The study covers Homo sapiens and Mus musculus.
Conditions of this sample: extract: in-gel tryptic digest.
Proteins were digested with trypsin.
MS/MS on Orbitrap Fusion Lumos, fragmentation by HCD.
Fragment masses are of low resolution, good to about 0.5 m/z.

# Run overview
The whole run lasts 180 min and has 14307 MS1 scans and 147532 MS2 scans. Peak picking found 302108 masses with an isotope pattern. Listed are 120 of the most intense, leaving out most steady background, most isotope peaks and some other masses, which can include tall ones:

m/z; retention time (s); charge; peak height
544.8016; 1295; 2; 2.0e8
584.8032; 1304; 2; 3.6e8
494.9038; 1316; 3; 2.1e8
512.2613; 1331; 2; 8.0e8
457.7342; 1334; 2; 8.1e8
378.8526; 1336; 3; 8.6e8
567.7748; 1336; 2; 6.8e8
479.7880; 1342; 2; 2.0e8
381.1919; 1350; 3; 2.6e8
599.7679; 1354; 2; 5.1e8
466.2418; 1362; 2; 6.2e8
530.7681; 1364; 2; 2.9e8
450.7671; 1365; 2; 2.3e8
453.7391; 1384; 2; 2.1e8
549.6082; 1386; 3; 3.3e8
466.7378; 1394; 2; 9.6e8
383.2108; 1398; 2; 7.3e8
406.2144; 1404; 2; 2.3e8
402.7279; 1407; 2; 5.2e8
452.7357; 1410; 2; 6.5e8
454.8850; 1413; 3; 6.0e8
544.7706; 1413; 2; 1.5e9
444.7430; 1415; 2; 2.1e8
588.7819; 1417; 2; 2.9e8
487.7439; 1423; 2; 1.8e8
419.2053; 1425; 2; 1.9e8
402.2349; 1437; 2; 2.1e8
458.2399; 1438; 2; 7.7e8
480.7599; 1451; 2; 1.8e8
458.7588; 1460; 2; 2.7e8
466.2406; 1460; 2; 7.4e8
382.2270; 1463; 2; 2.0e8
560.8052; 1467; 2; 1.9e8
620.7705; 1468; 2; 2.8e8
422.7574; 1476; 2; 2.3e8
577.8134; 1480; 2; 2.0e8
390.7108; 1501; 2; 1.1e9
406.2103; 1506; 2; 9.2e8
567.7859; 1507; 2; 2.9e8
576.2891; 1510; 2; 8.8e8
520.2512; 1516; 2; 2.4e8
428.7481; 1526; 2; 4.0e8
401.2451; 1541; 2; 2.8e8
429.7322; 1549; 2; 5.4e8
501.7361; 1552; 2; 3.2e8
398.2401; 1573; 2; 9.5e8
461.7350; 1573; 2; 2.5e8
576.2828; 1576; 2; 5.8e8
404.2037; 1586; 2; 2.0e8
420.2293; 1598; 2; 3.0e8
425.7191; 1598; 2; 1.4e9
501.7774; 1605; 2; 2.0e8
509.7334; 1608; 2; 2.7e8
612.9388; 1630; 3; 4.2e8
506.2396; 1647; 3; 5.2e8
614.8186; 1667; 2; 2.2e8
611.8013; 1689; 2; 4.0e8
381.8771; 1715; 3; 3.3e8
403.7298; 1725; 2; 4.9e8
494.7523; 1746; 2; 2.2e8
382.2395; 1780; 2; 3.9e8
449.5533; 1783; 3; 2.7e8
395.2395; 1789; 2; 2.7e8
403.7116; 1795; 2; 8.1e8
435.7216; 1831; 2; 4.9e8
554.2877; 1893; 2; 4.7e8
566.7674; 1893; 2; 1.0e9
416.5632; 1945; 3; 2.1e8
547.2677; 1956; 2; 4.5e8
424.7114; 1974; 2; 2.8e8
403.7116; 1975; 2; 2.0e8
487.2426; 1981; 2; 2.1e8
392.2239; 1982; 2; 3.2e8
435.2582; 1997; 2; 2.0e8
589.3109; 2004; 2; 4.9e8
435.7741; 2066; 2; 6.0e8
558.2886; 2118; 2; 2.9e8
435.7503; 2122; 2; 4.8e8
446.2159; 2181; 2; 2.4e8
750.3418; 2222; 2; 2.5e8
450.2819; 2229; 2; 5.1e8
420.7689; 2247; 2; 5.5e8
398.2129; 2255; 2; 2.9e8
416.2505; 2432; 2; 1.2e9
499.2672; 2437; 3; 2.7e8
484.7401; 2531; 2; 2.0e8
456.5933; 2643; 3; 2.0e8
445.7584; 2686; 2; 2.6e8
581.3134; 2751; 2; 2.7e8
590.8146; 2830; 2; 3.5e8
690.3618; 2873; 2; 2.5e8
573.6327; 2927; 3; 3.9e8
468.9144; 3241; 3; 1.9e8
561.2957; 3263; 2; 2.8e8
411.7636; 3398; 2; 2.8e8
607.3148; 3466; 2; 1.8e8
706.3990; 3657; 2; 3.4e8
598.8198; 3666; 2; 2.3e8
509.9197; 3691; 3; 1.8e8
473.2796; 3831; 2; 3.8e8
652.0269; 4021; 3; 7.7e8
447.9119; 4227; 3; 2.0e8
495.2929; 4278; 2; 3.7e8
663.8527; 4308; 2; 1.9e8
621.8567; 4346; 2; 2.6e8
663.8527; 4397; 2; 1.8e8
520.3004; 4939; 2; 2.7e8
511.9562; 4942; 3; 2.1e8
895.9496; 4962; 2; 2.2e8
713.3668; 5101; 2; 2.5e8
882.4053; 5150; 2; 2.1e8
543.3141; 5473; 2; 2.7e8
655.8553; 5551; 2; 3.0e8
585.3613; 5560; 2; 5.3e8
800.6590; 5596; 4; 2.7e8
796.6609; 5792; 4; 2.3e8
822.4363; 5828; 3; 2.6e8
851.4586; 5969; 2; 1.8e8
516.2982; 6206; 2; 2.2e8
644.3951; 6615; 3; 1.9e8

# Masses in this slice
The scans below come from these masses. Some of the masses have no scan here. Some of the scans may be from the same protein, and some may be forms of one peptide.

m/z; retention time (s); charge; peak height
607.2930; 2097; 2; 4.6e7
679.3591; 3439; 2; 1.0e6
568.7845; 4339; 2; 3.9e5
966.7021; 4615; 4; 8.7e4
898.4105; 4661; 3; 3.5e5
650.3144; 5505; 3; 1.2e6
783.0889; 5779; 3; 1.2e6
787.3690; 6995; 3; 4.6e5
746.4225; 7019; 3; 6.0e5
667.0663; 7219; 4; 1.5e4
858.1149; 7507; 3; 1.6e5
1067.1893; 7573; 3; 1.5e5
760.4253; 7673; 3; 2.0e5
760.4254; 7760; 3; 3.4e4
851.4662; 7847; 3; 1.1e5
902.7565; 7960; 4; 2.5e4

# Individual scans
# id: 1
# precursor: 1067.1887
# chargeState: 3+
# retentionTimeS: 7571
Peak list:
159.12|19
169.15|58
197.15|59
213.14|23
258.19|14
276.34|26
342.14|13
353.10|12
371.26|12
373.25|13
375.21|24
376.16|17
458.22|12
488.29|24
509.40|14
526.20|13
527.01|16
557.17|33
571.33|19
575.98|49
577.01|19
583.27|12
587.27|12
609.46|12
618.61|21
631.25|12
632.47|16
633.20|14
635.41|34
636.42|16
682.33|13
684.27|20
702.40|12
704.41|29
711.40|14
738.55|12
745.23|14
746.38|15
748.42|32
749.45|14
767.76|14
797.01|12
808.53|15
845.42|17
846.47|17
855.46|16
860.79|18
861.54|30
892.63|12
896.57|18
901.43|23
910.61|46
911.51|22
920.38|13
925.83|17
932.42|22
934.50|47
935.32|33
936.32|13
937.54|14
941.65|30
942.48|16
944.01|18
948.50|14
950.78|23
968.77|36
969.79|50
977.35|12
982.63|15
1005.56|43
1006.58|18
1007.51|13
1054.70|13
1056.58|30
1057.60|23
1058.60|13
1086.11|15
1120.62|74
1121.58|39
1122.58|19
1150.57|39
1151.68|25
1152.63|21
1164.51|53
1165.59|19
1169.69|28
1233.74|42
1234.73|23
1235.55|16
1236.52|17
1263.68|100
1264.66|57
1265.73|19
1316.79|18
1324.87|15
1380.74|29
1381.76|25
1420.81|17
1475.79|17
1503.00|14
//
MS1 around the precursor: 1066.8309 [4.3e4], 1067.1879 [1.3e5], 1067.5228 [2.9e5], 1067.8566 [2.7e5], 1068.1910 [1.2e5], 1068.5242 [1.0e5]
Annotated peaks: 375.21 is y3, 488.29 is y4, 635.41 is y5, 748.42 is y6, 934.50 is y7, 1005.56 is y8, 1120.62 is y9, 1233.74 is y10, 1380.74 is y11, 920.38 is y16++, 197.15 is b2, 682.33 is b7, 948.50 is b9, 1150.57 is b11, 575.98 is b11++, 1263.68 is b12, 632.47 is b12++, 1475.79 is b14, 738.55 is b14++, 910.61 is b18++, 258.19 is y2-H2O, 808.53 is b16-H2O++, 901.43 is b18-H2O++, 169.15 is a2, 968.77 is y26+++ or y17++, 159.12 is W immonium, 636.42 is y5 isotope, 749.45 is y6 isotope, 935.32 is y7 isotope, 1006.58 is y8 isotope, 1121.58 is y9 isotope, 1151.68 is b11 isotope, 1234.73 is y10 isotope, 1264.66 is b12 isotope, 1381.76 is y11 isotope
Plausible peptides:
#1 VPVSEGLEHSDLPDGTGEFLDAWLM(ox)LVEK | 99%

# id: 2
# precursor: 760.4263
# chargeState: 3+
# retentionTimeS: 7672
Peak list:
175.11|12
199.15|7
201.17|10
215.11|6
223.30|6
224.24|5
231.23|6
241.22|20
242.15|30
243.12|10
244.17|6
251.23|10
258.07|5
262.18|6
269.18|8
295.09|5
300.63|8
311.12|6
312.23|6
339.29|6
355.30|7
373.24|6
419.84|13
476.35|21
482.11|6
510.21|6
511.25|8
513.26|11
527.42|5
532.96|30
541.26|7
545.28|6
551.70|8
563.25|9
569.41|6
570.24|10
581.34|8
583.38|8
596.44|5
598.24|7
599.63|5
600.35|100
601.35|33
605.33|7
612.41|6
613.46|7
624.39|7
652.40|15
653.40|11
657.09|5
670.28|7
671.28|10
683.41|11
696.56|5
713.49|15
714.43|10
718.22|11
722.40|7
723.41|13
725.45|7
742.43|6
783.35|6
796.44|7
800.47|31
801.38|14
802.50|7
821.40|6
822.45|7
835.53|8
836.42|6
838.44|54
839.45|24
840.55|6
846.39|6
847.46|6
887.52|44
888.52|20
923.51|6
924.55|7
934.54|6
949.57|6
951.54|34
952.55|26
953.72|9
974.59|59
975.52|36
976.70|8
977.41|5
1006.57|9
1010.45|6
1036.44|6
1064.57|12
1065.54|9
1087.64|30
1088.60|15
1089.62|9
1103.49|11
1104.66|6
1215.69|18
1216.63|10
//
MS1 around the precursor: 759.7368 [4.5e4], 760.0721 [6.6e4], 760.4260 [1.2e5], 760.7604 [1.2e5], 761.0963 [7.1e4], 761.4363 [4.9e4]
Annotated peaks: 175.11 is y1, 262.18 is y2, 600.35 is y5, 300.63 is y5++, 713.49 is y6, 800.47 is y7, 887.52 is y8, 974.59 is y9, 1087.64 is y10, 1215.69 is y11, 269.18 is b2, 581.34 is b6, 652.40 is b7, 723.41 is b8, 838.44 is b9, 419.84 is b9++, 951.54 is b10, 476.35 is b10++, 1064.57 is b11, 532.96 is b11++, 373.24 is y3-NH3, 583.38 is y5-NH3, 251.23 is b2-H2O, 563.25 is b6-H2O, 241.22 is a2, 624.39 is a7, 601.35 is y5 isotope, 801.38 is y7 isotope, 839.45 is b9 isotope, 888.52 is y8 isotope, 952.55 is b10 isotope, 975.52 is y9 isotope, 1065.54 is b11 isotope, 1088.60 is y10 isotope, 1216.63 is y11 isotope
Plausible peptides:
#1 (ac)-LLGPSAAADILQLSSSLPLQSR | 35%

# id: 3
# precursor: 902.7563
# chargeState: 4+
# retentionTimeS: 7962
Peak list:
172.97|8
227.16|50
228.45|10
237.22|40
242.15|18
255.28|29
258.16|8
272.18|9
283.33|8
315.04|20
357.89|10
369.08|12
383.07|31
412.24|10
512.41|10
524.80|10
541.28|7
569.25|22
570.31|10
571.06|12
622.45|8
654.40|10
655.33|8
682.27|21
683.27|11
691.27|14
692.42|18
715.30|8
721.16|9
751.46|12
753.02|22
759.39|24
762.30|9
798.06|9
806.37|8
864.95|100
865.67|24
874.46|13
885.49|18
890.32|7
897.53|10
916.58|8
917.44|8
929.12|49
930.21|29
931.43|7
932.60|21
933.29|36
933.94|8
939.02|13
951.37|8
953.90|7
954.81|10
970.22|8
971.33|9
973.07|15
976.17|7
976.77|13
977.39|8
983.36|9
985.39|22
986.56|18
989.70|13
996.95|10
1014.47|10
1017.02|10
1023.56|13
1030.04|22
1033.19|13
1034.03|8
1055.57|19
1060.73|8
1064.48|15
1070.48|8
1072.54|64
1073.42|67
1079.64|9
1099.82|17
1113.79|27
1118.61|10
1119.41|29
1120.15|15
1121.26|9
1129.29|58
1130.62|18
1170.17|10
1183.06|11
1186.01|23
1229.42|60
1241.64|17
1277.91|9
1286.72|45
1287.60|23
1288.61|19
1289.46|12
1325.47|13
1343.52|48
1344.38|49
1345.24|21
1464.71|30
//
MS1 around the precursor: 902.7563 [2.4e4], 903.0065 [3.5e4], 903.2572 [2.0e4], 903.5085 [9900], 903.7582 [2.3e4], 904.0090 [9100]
Annotated peaks: 885.49 is y9, 1014.47 is y10, 759.39 is y14++, 864.95 is y16++, 929.12 is y17++, 985.39 is y18++, 1072.54 is y20++, 715.30 is y20+++, 1129.29 is y21++, 1186.01 is y22++, 1229.42 is y23++, 1286.72 is y24++, 1343.52 is y25++, 976.17 is y27+++, 1033.19 is y29+++, 255.28 is b2, 383.07 is b3, 569.25 is b5, 682.27 is b6, 1464.71 is b13, 989.70 is b18++, 1241.64 is b22++, 865.67 is b23+++, 237.22 is b2-H2O, 227.16 is a2, 541.28 is a5, 570.31 is b5 isotope, 683.27 is b6 isotope
Plausible peptides:
#1 (ac)-VLQEGLLQLDSILSSLEPLHRPIESPGGSVLLR | 85%

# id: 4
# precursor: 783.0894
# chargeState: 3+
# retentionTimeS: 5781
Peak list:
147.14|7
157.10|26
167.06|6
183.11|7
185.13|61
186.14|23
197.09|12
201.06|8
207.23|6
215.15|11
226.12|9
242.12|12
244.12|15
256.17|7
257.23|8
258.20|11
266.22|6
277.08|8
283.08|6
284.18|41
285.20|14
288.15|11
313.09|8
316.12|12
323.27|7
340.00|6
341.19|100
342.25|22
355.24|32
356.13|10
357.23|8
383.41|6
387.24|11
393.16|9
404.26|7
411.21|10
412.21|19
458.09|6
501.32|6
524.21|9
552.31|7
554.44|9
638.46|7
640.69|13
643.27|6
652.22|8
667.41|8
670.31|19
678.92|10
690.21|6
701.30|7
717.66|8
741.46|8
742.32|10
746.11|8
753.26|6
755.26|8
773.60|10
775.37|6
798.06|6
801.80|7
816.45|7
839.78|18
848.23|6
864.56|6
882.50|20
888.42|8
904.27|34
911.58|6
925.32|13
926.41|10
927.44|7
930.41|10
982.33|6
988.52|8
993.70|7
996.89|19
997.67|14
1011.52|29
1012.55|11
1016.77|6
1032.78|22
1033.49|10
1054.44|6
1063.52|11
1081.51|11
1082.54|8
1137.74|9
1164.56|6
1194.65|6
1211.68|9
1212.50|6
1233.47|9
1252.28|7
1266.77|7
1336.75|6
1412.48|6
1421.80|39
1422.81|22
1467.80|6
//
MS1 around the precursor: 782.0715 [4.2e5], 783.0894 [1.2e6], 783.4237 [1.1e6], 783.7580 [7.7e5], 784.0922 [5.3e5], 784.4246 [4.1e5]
Annotated peaks: 147.14 is y1, 244.12 is y2, 341.19 is y3, 412.21 is y4, 882.50 is y8, 1011.52 is y9, 1211.68 is y11, 1421.80 is y13, 775.37 is y14++, 839.78 is y16++, 904.27 is y17++, 1032.78 is y19++, 185.13 is b2, 284.18 is b3, 355.24 is b4, 670.31 is b6, 741.46 is b7, 1336.75 is b13, 798.06 is b15++, 226.12 is y2-H2O, 323.27 is y3-H2O, 864.56 is y8-H2O, 1194.65 is y11-NH3, 167.06 is b2-H2O, 266.22 is b3-H2O, 652.22 is b6-H2O, 157.10 is a2, 356.13 is b4 isotope, 1012.55 is y9 isotope, 1212.50 is y11 isotope, 1422.81 is y13 isotope
Plausible peptides:
#1 (ac)-AAVAWEAGKPLSIEEIEVAPPK | 85%

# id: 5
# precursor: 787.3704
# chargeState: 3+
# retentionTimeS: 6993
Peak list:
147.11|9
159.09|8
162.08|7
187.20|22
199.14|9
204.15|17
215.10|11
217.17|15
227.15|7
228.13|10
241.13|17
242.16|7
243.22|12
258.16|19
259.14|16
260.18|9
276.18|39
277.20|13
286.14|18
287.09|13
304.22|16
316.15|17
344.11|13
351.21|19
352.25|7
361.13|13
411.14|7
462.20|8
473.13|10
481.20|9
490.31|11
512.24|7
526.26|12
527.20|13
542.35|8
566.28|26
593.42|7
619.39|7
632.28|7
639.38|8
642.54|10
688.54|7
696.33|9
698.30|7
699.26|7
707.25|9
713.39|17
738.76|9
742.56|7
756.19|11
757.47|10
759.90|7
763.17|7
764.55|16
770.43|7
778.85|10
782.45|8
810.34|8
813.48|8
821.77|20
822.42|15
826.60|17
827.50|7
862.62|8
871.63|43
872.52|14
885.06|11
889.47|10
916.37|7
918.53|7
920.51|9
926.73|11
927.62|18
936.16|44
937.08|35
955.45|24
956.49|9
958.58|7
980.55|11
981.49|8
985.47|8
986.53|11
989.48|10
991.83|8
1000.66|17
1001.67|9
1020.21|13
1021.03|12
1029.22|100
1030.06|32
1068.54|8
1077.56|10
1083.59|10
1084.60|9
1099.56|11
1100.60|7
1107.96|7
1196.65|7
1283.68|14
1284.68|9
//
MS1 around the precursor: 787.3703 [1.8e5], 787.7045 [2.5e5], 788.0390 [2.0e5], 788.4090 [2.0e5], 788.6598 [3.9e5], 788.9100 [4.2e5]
Annotated peaks: 147.11 is y1, 204.15 is y2, 351.21 is y3, 566.28 is y5, 713.39 is y6, 826.60 is y7, 955.45 is y8, 1083.59 is y9, 1196.65 is y10, 1283.68 is y11, 642.54 is y11++, 764.55 is y13++, 821.77 is y14++, 871.63 is y15++, 936.16 is y16++, 1000.66 is y17++, 1029.22 is y18++, 304.22 is b2, 361.13 is b3, 490.31 is b4, 619.39 is b5, 1077.56 is b9, 639.38 is b11++, 696.33 is y6-NH3, 862.62 is y15-H2O++, 286.14 is b2-H2O, 344.11 is b3-NH3, 473.13 is b4-NH3, 276.18 is a2, 827.50 is y7 isotope, 956.49 is y8 isotope, 1284.68 is y11 isotope
Plausible peptides:
#1 (ac)-NFGEEVDDESLKELFSQFGK | 50%

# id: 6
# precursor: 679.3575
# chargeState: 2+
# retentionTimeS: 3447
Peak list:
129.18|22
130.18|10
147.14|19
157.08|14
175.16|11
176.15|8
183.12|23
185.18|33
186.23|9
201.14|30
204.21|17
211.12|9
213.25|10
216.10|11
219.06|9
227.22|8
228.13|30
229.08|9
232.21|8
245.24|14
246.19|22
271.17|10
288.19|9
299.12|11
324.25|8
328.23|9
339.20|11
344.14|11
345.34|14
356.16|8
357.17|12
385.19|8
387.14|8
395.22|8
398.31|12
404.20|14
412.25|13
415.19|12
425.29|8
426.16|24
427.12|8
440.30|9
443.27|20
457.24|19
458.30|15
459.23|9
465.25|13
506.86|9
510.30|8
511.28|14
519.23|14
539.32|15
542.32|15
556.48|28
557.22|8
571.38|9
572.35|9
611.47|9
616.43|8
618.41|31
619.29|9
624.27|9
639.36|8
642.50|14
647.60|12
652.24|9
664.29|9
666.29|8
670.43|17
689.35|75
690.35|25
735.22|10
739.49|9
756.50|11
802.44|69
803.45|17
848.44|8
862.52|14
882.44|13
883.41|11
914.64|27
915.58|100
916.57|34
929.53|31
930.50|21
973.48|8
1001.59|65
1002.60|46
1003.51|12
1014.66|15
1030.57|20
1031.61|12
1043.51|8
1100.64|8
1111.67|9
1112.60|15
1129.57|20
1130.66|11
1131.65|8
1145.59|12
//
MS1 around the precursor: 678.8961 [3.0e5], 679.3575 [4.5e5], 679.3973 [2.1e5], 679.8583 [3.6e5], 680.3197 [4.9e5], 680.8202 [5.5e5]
Annotated peaks: 175.16 is y1, 232.21 is y2, 404.20 is y4, 519.23 is y5, 618.41 is y6, 689.35 is y7, 802.44 is y8, 915.58 is y9, 1014.66 is y10, 344.14 is b4, 443.27 is b5, 1111.67 is y11-NH3, 425.29 is b5-H2O, 426.16 is b5-NH3, 539.32 is b6-NH3, 670.43 is prec-H2O++, 427.12 is b5-NH3 isotope, 619.29 is y6 isotope, 690.35 is y7 isotope, 803.45 is y8 isotope, 916.57 is y9 isotope
Plausible peptides:
#1 GDGNVLIAVDTAGR | 99%

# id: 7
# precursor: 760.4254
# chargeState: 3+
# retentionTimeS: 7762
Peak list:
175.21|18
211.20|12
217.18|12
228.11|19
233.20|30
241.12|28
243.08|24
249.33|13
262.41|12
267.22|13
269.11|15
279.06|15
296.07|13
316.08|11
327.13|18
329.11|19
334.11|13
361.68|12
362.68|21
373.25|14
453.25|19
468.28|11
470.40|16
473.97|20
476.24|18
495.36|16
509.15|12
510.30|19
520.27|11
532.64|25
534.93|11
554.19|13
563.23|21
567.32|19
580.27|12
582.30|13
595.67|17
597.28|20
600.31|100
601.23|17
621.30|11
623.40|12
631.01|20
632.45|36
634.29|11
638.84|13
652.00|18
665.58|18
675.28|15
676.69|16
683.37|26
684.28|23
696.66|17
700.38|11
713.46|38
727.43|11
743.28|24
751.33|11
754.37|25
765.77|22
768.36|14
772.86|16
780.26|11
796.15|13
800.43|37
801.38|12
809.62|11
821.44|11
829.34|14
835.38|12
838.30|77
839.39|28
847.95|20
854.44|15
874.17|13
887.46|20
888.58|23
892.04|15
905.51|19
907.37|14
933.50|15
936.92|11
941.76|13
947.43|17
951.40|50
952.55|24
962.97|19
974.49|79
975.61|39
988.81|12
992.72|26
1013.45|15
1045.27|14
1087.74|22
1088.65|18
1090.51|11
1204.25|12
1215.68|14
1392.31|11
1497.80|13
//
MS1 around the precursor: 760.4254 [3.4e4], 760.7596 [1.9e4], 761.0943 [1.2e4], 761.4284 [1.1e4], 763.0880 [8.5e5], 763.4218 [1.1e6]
Annotated peaks: 175.21 is y1, 600.31 is y5, 713.46 is y6, 800.43 is y7, 887.46 is y8, 974.49 is y9, 1215.68 is y11, 269.11 is b2, 510.30 is b5, 838.30 is b9, 951.40 is b10, 582.30 is y5-H2O, 634.29 is b7-H2O, 933.50 is b10-H2O, 241.12 is a2, 601.23 is y5 isotope, 801.38 is y7 isotope, 839.39 is b9 isotope, 952.55 is b10 isotope, 975.61 is y9 isotope
Plausible peptides:
#1 (ac)-LLGPSAAADILQLSSSLPLQSR | 55%

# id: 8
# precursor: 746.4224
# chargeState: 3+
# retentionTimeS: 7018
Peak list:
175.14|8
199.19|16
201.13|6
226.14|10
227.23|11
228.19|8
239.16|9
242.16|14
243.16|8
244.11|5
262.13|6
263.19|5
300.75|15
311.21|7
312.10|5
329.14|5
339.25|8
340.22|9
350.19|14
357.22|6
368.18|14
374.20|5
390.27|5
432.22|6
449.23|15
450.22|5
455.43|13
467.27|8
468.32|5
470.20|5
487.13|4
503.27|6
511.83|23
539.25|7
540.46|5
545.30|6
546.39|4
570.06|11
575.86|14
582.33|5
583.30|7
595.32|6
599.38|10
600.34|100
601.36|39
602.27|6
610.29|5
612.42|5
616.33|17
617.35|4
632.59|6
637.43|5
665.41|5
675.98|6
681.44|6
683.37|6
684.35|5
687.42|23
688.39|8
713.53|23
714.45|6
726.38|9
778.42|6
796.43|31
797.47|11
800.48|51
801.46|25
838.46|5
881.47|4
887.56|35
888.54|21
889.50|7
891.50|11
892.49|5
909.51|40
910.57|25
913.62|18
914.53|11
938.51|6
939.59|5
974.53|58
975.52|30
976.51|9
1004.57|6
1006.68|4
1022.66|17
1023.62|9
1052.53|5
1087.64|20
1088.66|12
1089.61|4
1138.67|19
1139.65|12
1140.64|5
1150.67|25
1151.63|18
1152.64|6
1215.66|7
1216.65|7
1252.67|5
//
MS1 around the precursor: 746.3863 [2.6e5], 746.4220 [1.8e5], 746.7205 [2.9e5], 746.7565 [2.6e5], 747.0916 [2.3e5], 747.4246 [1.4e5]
Annotated peaks: 175.14 is y1, 262.13 is y2, 390.27 is y3, 503.27 is y4, 600.34 is y5, 300.75 is y5++, 713.53 is y6, 357.22 is y6++, 800.48 is y7, 887.56 is y8, 974.53 is y9, 1087.64 is y10, 1215.66 is y11, 227.23 is b2, 539.25 is b6, 610.29 is b7, 681.44 is b8, 796.43 is b9, 909.51 is b10, 455.43 is b10++, 1022.66 is b11, 511.83 is b11++, 1150.67 is b12, 575.86 is b12++, 675.98 is b14++, 583.30 is y5-NH3, 599.38 is y11-H2O++, 778.42 is b9-H2O, 891.50 is b10-H2O, 1004.57 is b11-H2O, 199.19 is a2, 601.36 is y5 isotope, 714.45 is y6 isotope, 797.47 is b9 isotope, 801.46 is y7 isotope, 888.54 is y8 isotope, 892.49 is b10-H2O isotope, 910.57 is b10 isotope, 975.52 is y9 isotope, 1023.62 is b11 isotope, 1088.66 is y10 isotope, 1151.63 is b12 isotope, 1216.65 is y11 isotope
Plausible peptides:
#1 LLGPSAAADILQLSSSLPLQSR | 99%

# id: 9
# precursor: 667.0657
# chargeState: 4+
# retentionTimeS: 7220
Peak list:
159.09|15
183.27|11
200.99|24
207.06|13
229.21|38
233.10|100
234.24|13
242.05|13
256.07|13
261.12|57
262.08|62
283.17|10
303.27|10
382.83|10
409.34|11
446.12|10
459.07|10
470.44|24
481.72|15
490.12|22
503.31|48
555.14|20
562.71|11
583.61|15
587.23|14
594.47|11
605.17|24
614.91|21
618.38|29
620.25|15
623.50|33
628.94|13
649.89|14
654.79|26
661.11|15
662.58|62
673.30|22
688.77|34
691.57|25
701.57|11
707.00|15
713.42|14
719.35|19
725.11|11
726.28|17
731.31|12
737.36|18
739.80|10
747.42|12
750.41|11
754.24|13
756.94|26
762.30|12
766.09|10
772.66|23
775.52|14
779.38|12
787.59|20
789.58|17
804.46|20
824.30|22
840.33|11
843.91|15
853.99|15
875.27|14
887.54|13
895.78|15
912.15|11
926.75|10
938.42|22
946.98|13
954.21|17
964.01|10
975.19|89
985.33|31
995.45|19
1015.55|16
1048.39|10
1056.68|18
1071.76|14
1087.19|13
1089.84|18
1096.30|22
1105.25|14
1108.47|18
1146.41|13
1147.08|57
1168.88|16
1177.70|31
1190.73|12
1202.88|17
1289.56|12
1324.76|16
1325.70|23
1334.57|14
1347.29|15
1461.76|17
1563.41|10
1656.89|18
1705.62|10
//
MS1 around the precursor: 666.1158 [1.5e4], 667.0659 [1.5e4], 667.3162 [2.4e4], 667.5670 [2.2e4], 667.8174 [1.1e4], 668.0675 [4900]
Annotated peaks: 303.27 is y2, 503.31 is y4, 618.38 is y5, 1177.70 is y10, 1324.76 is y11, 1461.76 is y12, 1705.62 is y14, 975.19 is y16++, 1146.41 is y18++, 261.12 is b2, 713.42 is y6-H2O, 779.38 is b12-H2O++, 1015.55 is b16-H2O++, 233.10 is a2, 731.31 is y6 or y12++, 159.09 is W immonium
Plausible peptides:
#1 FLLDC(nem)GWDEHFSMDIIDSLRK | 99%

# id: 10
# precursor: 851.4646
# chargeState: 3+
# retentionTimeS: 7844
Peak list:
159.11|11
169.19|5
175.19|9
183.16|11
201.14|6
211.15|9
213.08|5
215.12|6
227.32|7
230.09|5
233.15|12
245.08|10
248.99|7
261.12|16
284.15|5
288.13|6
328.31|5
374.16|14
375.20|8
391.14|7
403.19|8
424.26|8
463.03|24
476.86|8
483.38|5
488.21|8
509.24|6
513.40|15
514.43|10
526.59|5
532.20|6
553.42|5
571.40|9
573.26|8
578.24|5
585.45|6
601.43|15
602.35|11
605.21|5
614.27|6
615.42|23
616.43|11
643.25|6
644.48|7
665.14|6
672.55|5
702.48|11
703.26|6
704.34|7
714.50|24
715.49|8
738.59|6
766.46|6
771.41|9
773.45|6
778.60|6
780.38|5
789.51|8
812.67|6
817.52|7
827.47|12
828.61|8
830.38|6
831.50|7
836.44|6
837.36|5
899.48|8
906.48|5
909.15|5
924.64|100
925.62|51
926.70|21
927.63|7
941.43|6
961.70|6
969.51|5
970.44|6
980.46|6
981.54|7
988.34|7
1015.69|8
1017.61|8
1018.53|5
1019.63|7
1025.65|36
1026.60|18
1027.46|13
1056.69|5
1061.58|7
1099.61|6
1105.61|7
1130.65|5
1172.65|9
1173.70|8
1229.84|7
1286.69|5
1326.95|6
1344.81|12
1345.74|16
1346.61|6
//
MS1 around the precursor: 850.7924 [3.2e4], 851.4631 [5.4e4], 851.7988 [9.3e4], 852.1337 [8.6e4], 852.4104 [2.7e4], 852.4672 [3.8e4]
Annotated peaks: 175.19 is y1, 288.13 is y2, 615.42 is y5, 714.50 is y6, 827.47 is y7, 924.64 is y8, 463.03 is y8++, 1025.65 is y9, 513.40 is y9++, 1172.65 is y10, 1229.84 is y11, 1344.81 is y12, 261.12 is b2, 374.16 is b3, 488.21 is b4, 601.43 is b5, 702.48 is b6, 830.38 is b7, 1061.58 is b10, 969.51 is b18++, 899.48 is b8-H2O, 233.15 is a2, 616.43 is y5 isotope, 715.49 is y6 isotope, 828.61 is y7 isotope, 925.62 is y8 isotope, 1026.60 is y9 isotope, 1173.70 is y10 isotope
Plausible peptides:
#1 M(ox)ILNLTQSSGFN(deam)GFTPLVTLLLR | 98%

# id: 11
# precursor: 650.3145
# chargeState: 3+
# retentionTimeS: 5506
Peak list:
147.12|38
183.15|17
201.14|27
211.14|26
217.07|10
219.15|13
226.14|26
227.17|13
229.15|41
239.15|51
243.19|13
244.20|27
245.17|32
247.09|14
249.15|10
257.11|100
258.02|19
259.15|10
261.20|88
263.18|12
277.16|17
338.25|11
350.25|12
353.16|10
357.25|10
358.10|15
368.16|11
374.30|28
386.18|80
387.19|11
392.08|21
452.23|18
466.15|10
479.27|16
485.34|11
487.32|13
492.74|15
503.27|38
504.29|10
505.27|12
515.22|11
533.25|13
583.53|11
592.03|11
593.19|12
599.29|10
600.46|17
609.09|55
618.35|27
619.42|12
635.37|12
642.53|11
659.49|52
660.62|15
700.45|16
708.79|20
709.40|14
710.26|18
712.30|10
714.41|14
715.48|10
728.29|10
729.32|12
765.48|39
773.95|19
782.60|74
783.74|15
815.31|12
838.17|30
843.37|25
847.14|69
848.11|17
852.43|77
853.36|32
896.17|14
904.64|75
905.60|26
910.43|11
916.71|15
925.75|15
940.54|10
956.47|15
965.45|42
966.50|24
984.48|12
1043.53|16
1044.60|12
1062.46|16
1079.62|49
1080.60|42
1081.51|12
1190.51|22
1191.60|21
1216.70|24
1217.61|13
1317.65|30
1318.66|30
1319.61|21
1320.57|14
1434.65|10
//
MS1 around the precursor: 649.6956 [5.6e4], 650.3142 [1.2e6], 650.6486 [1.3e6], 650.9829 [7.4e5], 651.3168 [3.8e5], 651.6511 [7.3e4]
Annotated peaks: 147.12 is y1, 261.20 is y2, 374.30 is y3, 503.27 is y4, 618.35 is y5, 765.48 is y6, 852.43 is y7, 965.45 is y8, 1079.62 is y9, 1216.70 is y10, 609.09 is y10++, 1317.65 is y11, 659.49 is y11++, 708.79 is y12++, 782.60 is y13++, 847.14 is y14++, 904.64 is y15++, 257.11 is b2, 386.18 is b3, 533.25 is b4, 984.48 is b8, 492.74 is b8++, 243.19 is y2-H2O, 244.20 is y2-NH3, 357.25 is y3-NH3, 485.34 is y4-H2O, 239.15 is b2-H2O, 368.16 is b3-H2O, 515.22 is b4-H2O, 229.15 is a2, 505.27 is a4, 387.19 is b3 isotope, 504.29 is y4 isotope, 619.42 is y5 isotope, 853.36 is y7 isotope, 1080.60 is y9 isotope, 1217.61 is y10 isotope, 1318.66 is y11 isotope
Plausible peptides:
#1 (ac)-VDEFVTHNLSFDEINK | 35%

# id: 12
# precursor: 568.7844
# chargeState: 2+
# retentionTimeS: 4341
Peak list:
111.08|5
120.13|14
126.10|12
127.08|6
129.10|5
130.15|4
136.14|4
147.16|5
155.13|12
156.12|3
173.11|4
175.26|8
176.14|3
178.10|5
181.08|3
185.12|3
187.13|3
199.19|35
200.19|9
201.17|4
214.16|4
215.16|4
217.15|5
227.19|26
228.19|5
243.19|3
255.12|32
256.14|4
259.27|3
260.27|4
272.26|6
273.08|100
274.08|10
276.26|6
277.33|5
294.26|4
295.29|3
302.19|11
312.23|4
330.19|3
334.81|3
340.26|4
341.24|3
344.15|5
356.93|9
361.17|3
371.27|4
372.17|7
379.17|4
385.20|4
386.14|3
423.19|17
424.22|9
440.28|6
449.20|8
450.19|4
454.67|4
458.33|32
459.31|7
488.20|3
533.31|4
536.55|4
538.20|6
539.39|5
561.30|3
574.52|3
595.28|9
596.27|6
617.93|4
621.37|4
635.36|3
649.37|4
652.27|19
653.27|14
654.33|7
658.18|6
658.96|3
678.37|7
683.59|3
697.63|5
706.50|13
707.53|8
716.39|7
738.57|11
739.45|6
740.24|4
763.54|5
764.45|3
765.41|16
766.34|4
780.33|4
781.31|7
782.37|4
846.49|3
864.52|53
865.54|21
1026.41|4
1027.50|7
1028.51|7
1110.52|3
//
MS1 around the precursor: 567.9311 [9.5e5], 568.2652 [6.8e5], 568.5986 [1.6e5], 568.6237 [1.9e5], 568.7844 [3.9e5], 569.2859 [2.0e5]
Annotated peaks: nothing assigned
Plausible peptides: none found

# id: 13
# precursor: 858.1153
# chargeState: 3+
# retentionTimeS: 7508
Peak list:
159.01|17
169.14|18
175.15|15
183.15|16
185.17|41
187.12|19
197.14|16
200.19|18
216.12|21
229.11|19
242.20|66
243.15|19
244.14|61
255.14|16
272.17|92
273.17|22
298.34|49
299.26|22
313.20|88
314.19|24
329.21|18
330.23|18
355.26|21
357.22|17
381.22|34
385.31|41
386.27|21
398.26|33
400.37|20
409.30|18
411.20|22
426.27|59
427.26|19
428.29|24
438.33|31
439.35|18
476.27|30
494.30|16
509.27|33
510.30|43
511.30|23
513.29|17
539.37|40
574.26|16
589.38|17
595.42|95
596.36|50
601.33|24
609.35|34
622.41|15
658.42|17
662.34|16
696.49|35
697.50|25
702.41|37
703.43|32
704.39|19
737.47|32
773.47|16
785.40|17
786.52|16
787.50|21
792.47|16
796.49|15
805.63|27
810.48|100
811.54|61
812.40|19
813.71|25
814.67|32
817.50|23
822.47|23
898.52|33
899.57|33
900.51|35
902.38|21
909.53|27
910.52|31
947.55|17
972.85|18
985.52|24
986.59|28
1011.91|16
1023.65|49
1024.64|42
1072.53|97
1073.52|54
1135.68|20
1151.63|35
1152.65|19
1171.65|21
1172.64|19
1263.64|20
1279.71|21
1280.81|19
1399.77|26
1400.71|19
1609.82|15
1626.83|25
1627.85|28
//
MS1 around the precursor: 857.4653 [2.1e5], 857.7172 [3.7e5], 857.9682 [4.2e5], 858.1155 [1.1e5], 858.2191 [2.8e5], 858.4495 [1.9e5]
Annotated peaks: 381.22 is y3, 510.30 is y4, 609.35 is y5, 822.47 is y7, 985.52 is y8, 1072.53 is y9, 1171.65 is y10, 1399.77 is y12, 813.71 is y14++, 187.12 is b2, 244.14 is b3, 357.22 is b4, 513.29 is b6, 947.55 is b10, 169.14 is b2-H2O, 658.42 is b7-H2O, 785.40 is b16-H2O++, 159.01 is a2, 329.21 is a4, 216.12 is a3 or y2-H2O, 1073.52 is y9 isotope, 1172.64 is y10 isotope, 1400.71 is y12 isotope
Plausible peptides:
#1 DAGLGVYSLALLNNVSYNVVEFSK | 90%

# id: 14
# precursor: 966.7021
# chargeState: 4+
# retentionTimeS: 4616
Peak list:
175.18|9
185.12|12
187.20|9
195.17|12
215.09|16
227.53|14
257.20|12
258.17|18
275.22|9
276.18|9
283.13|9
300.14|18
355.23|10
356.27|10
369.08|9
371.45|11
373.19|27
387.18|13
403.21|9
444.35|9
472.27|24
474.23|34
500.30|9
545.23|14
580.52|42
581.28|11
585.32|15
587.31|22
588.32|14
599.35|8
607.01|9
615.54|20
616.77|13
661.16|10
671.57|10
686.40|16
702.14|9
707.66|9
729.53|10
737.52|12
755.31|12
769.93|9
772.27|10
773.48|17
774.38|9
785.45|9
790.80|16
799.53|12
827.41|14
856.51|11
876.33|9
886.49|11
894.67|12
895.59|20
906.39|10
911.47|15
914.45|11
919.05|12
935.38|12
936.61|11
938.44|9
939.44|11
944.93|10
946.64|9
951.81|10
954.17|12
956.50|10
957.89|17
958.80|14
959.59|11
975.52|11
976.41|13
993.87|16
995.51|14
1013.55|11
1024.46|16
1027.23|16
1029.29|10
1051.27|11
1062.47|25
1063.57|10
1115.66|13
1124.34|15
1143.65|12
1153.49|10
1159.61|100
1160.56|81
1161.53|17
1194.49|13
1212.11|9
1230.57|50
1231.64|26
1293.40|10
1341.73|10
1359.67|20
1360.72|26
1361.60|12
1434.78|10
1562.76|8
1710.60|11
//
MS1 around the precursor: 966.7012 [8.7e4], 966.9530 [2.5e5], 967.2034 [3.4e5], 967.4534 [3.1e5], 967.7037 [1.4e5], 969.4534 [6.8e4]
Annotated peaks: 275.22 is y2, 403.21 is y3, 474.23 is y4, 587.31 is y5, 686.40 is y6, 773.48 is y7, 387.18 is y7++, 975.52 is y9, 1062.47 is y10, 1159.61 is y11, 580.52 is y11++, 1230.57 is y12, 1359.67 is y13, 215.09 is b2, 373.19 is b4, 472.27 is b5, 585.32 is b6, 827.41 is b8, 956.50 is b9, 1013.55 is b10, 957.89 is b18++, 258.17 is y2-NH3, 938.44 is b9-H2O, 995.51 is b10-H2O, 774.38 is y7 isotope, 1063.57 is y10 isotope, 1160.56 is y11 isotope, 1231.64 is y12 isotope
Plausible peptides:
#1 VDTGVILEEGELKDDGEDSEM(ox)QVEAPSDSSVIAQQK | 99%

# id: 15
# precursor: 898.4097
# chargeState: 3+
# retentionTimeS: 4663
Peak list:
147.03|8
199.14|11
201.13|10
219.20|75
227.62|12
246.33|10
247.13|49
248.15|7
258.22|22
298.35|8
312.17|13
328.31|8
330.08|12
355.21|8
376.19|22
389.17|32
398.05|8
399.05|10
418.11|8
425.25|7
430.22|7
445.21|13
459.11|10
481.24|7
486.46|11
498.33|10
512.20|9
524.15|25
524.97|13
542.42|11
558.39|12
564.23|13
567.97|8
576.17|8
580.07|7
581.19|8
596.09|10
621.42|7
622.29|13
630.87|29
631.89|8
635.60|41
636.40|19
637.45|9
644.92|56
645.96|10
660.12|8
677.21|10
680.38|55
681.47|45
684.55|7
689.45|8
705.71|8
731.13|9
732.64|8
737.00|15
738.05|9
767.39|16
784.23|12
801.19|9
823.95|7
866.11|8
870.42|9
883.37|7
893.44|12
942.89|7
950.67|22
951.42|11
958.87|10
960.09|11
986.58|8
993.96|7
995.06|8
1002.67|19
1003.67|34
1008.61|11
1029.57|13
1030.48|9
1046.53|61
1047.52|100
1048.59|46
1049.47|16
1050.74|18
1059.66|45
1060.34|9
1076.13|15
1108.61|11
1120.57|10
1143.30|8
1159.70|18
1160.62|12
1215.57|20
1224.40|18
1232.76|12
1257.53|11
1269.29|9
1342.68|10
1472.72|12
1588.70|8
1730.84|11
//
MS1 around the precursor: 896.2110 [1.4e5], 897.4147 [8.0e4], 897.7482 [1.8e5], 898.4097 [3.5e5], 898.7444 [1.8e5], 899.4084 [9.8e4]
Annotated peaks: 147.03 is y1, 389.17 is y3, 635.60 is y5, 1120.57 is y8, 1257.53 is y9, 1588.70 is y12, 564.23 is y13+++, 1059.66 is y17++, 1159.70 is y19++, 1224.40 is y20++, 247.13 is b2, 376.19 is b3, 576.17 is b5, 689.45 is b6, 258.22 is y2-NH3, 993.96 is y16-H2O++, 445.21 is b4-H2O, 986.58 is b9-H2O, 219.20 is a2, 636.40 is y5 isotope
Plausible peptides:
#1 FVESILSNNTTDDHC(nem)QEFVNQK | 90%

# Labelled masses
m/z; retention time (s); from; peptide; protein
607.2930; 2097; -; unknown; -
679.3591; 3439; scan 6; GDGNVLIAVDTAGR; CPSF2
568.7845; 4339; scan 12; unknown; -
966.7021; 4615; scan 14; VDTGVILEEGELKDDGEDSEM(ox)QVEAPSDSSVIAQQK; CPSF2
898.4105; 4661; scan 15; FVESILSNNTTDDHC(nem)QEFVNQK; HUWE1
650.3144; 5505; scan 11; (ac)-VDEFVTHNLSFDEINK (only a guess); ADH5, if the peptide is right
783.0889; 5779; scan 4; (ac)-AAVAWEAGKPLSIEEIEVAPPK; ADH5
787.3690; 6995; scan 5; (ac)-NFGEEVDDESLKELFSQFGK (only a guess); PABPC4, if the peptide is right
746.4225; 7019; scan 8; LLGPSAAADILQLSSSLPLQSR; HUWE1
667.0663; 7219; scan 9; FLLDC(nem)GWDEHFSMDIIDSLRK; CPSF2
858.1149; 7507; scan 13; DAGLGVYSLALLNNVSYNVVEFSK; CPSF2
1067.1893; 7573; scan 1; VPVSEGLEHSDLPDGTGEFLDAWLM(ox)LVEK; HUWE1
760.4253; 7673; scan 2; (ac)-LLGPSAAADILQLSSSLPLQSR (only a guess); HUWE1, if the peptide is right
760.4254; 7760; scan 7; (ac)-LLGPSAAADILQLSSSLPLQSR (uncertain); HUWE1, if the peptide is right
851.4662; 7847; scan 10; M(ox)ILNLTQSSGFN(deam)GFTPLVTLLLR; HUWE1
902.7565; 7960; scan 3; (ac)-VLQEGLLQLDSILSSLEPLHRPIESPGGSVLLR; HUWE1

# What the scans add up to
- Scans 1, 3, 8, 10 and 15: 5 peptides of E3 ubiquitin-protein ligase HUWE1 (HUWE1, Q7Z6Z7, Homo sapiens). These scans cover residues 776-797, 840-872, 1180-1208, 1803-1825 and 2580-2601 of its 4374 residues. Scans 2 and 7 may belong here too.
- Scans 6, 9, 13 and 14: 4 peptides of Cleavage and polyadenylation specificity factor subunit 2 (CPSF2, Q9P2I0, Homo sapiens). These scans cover residues 30-50, 229-242, 258-281 and 642-677 of its 782 residues.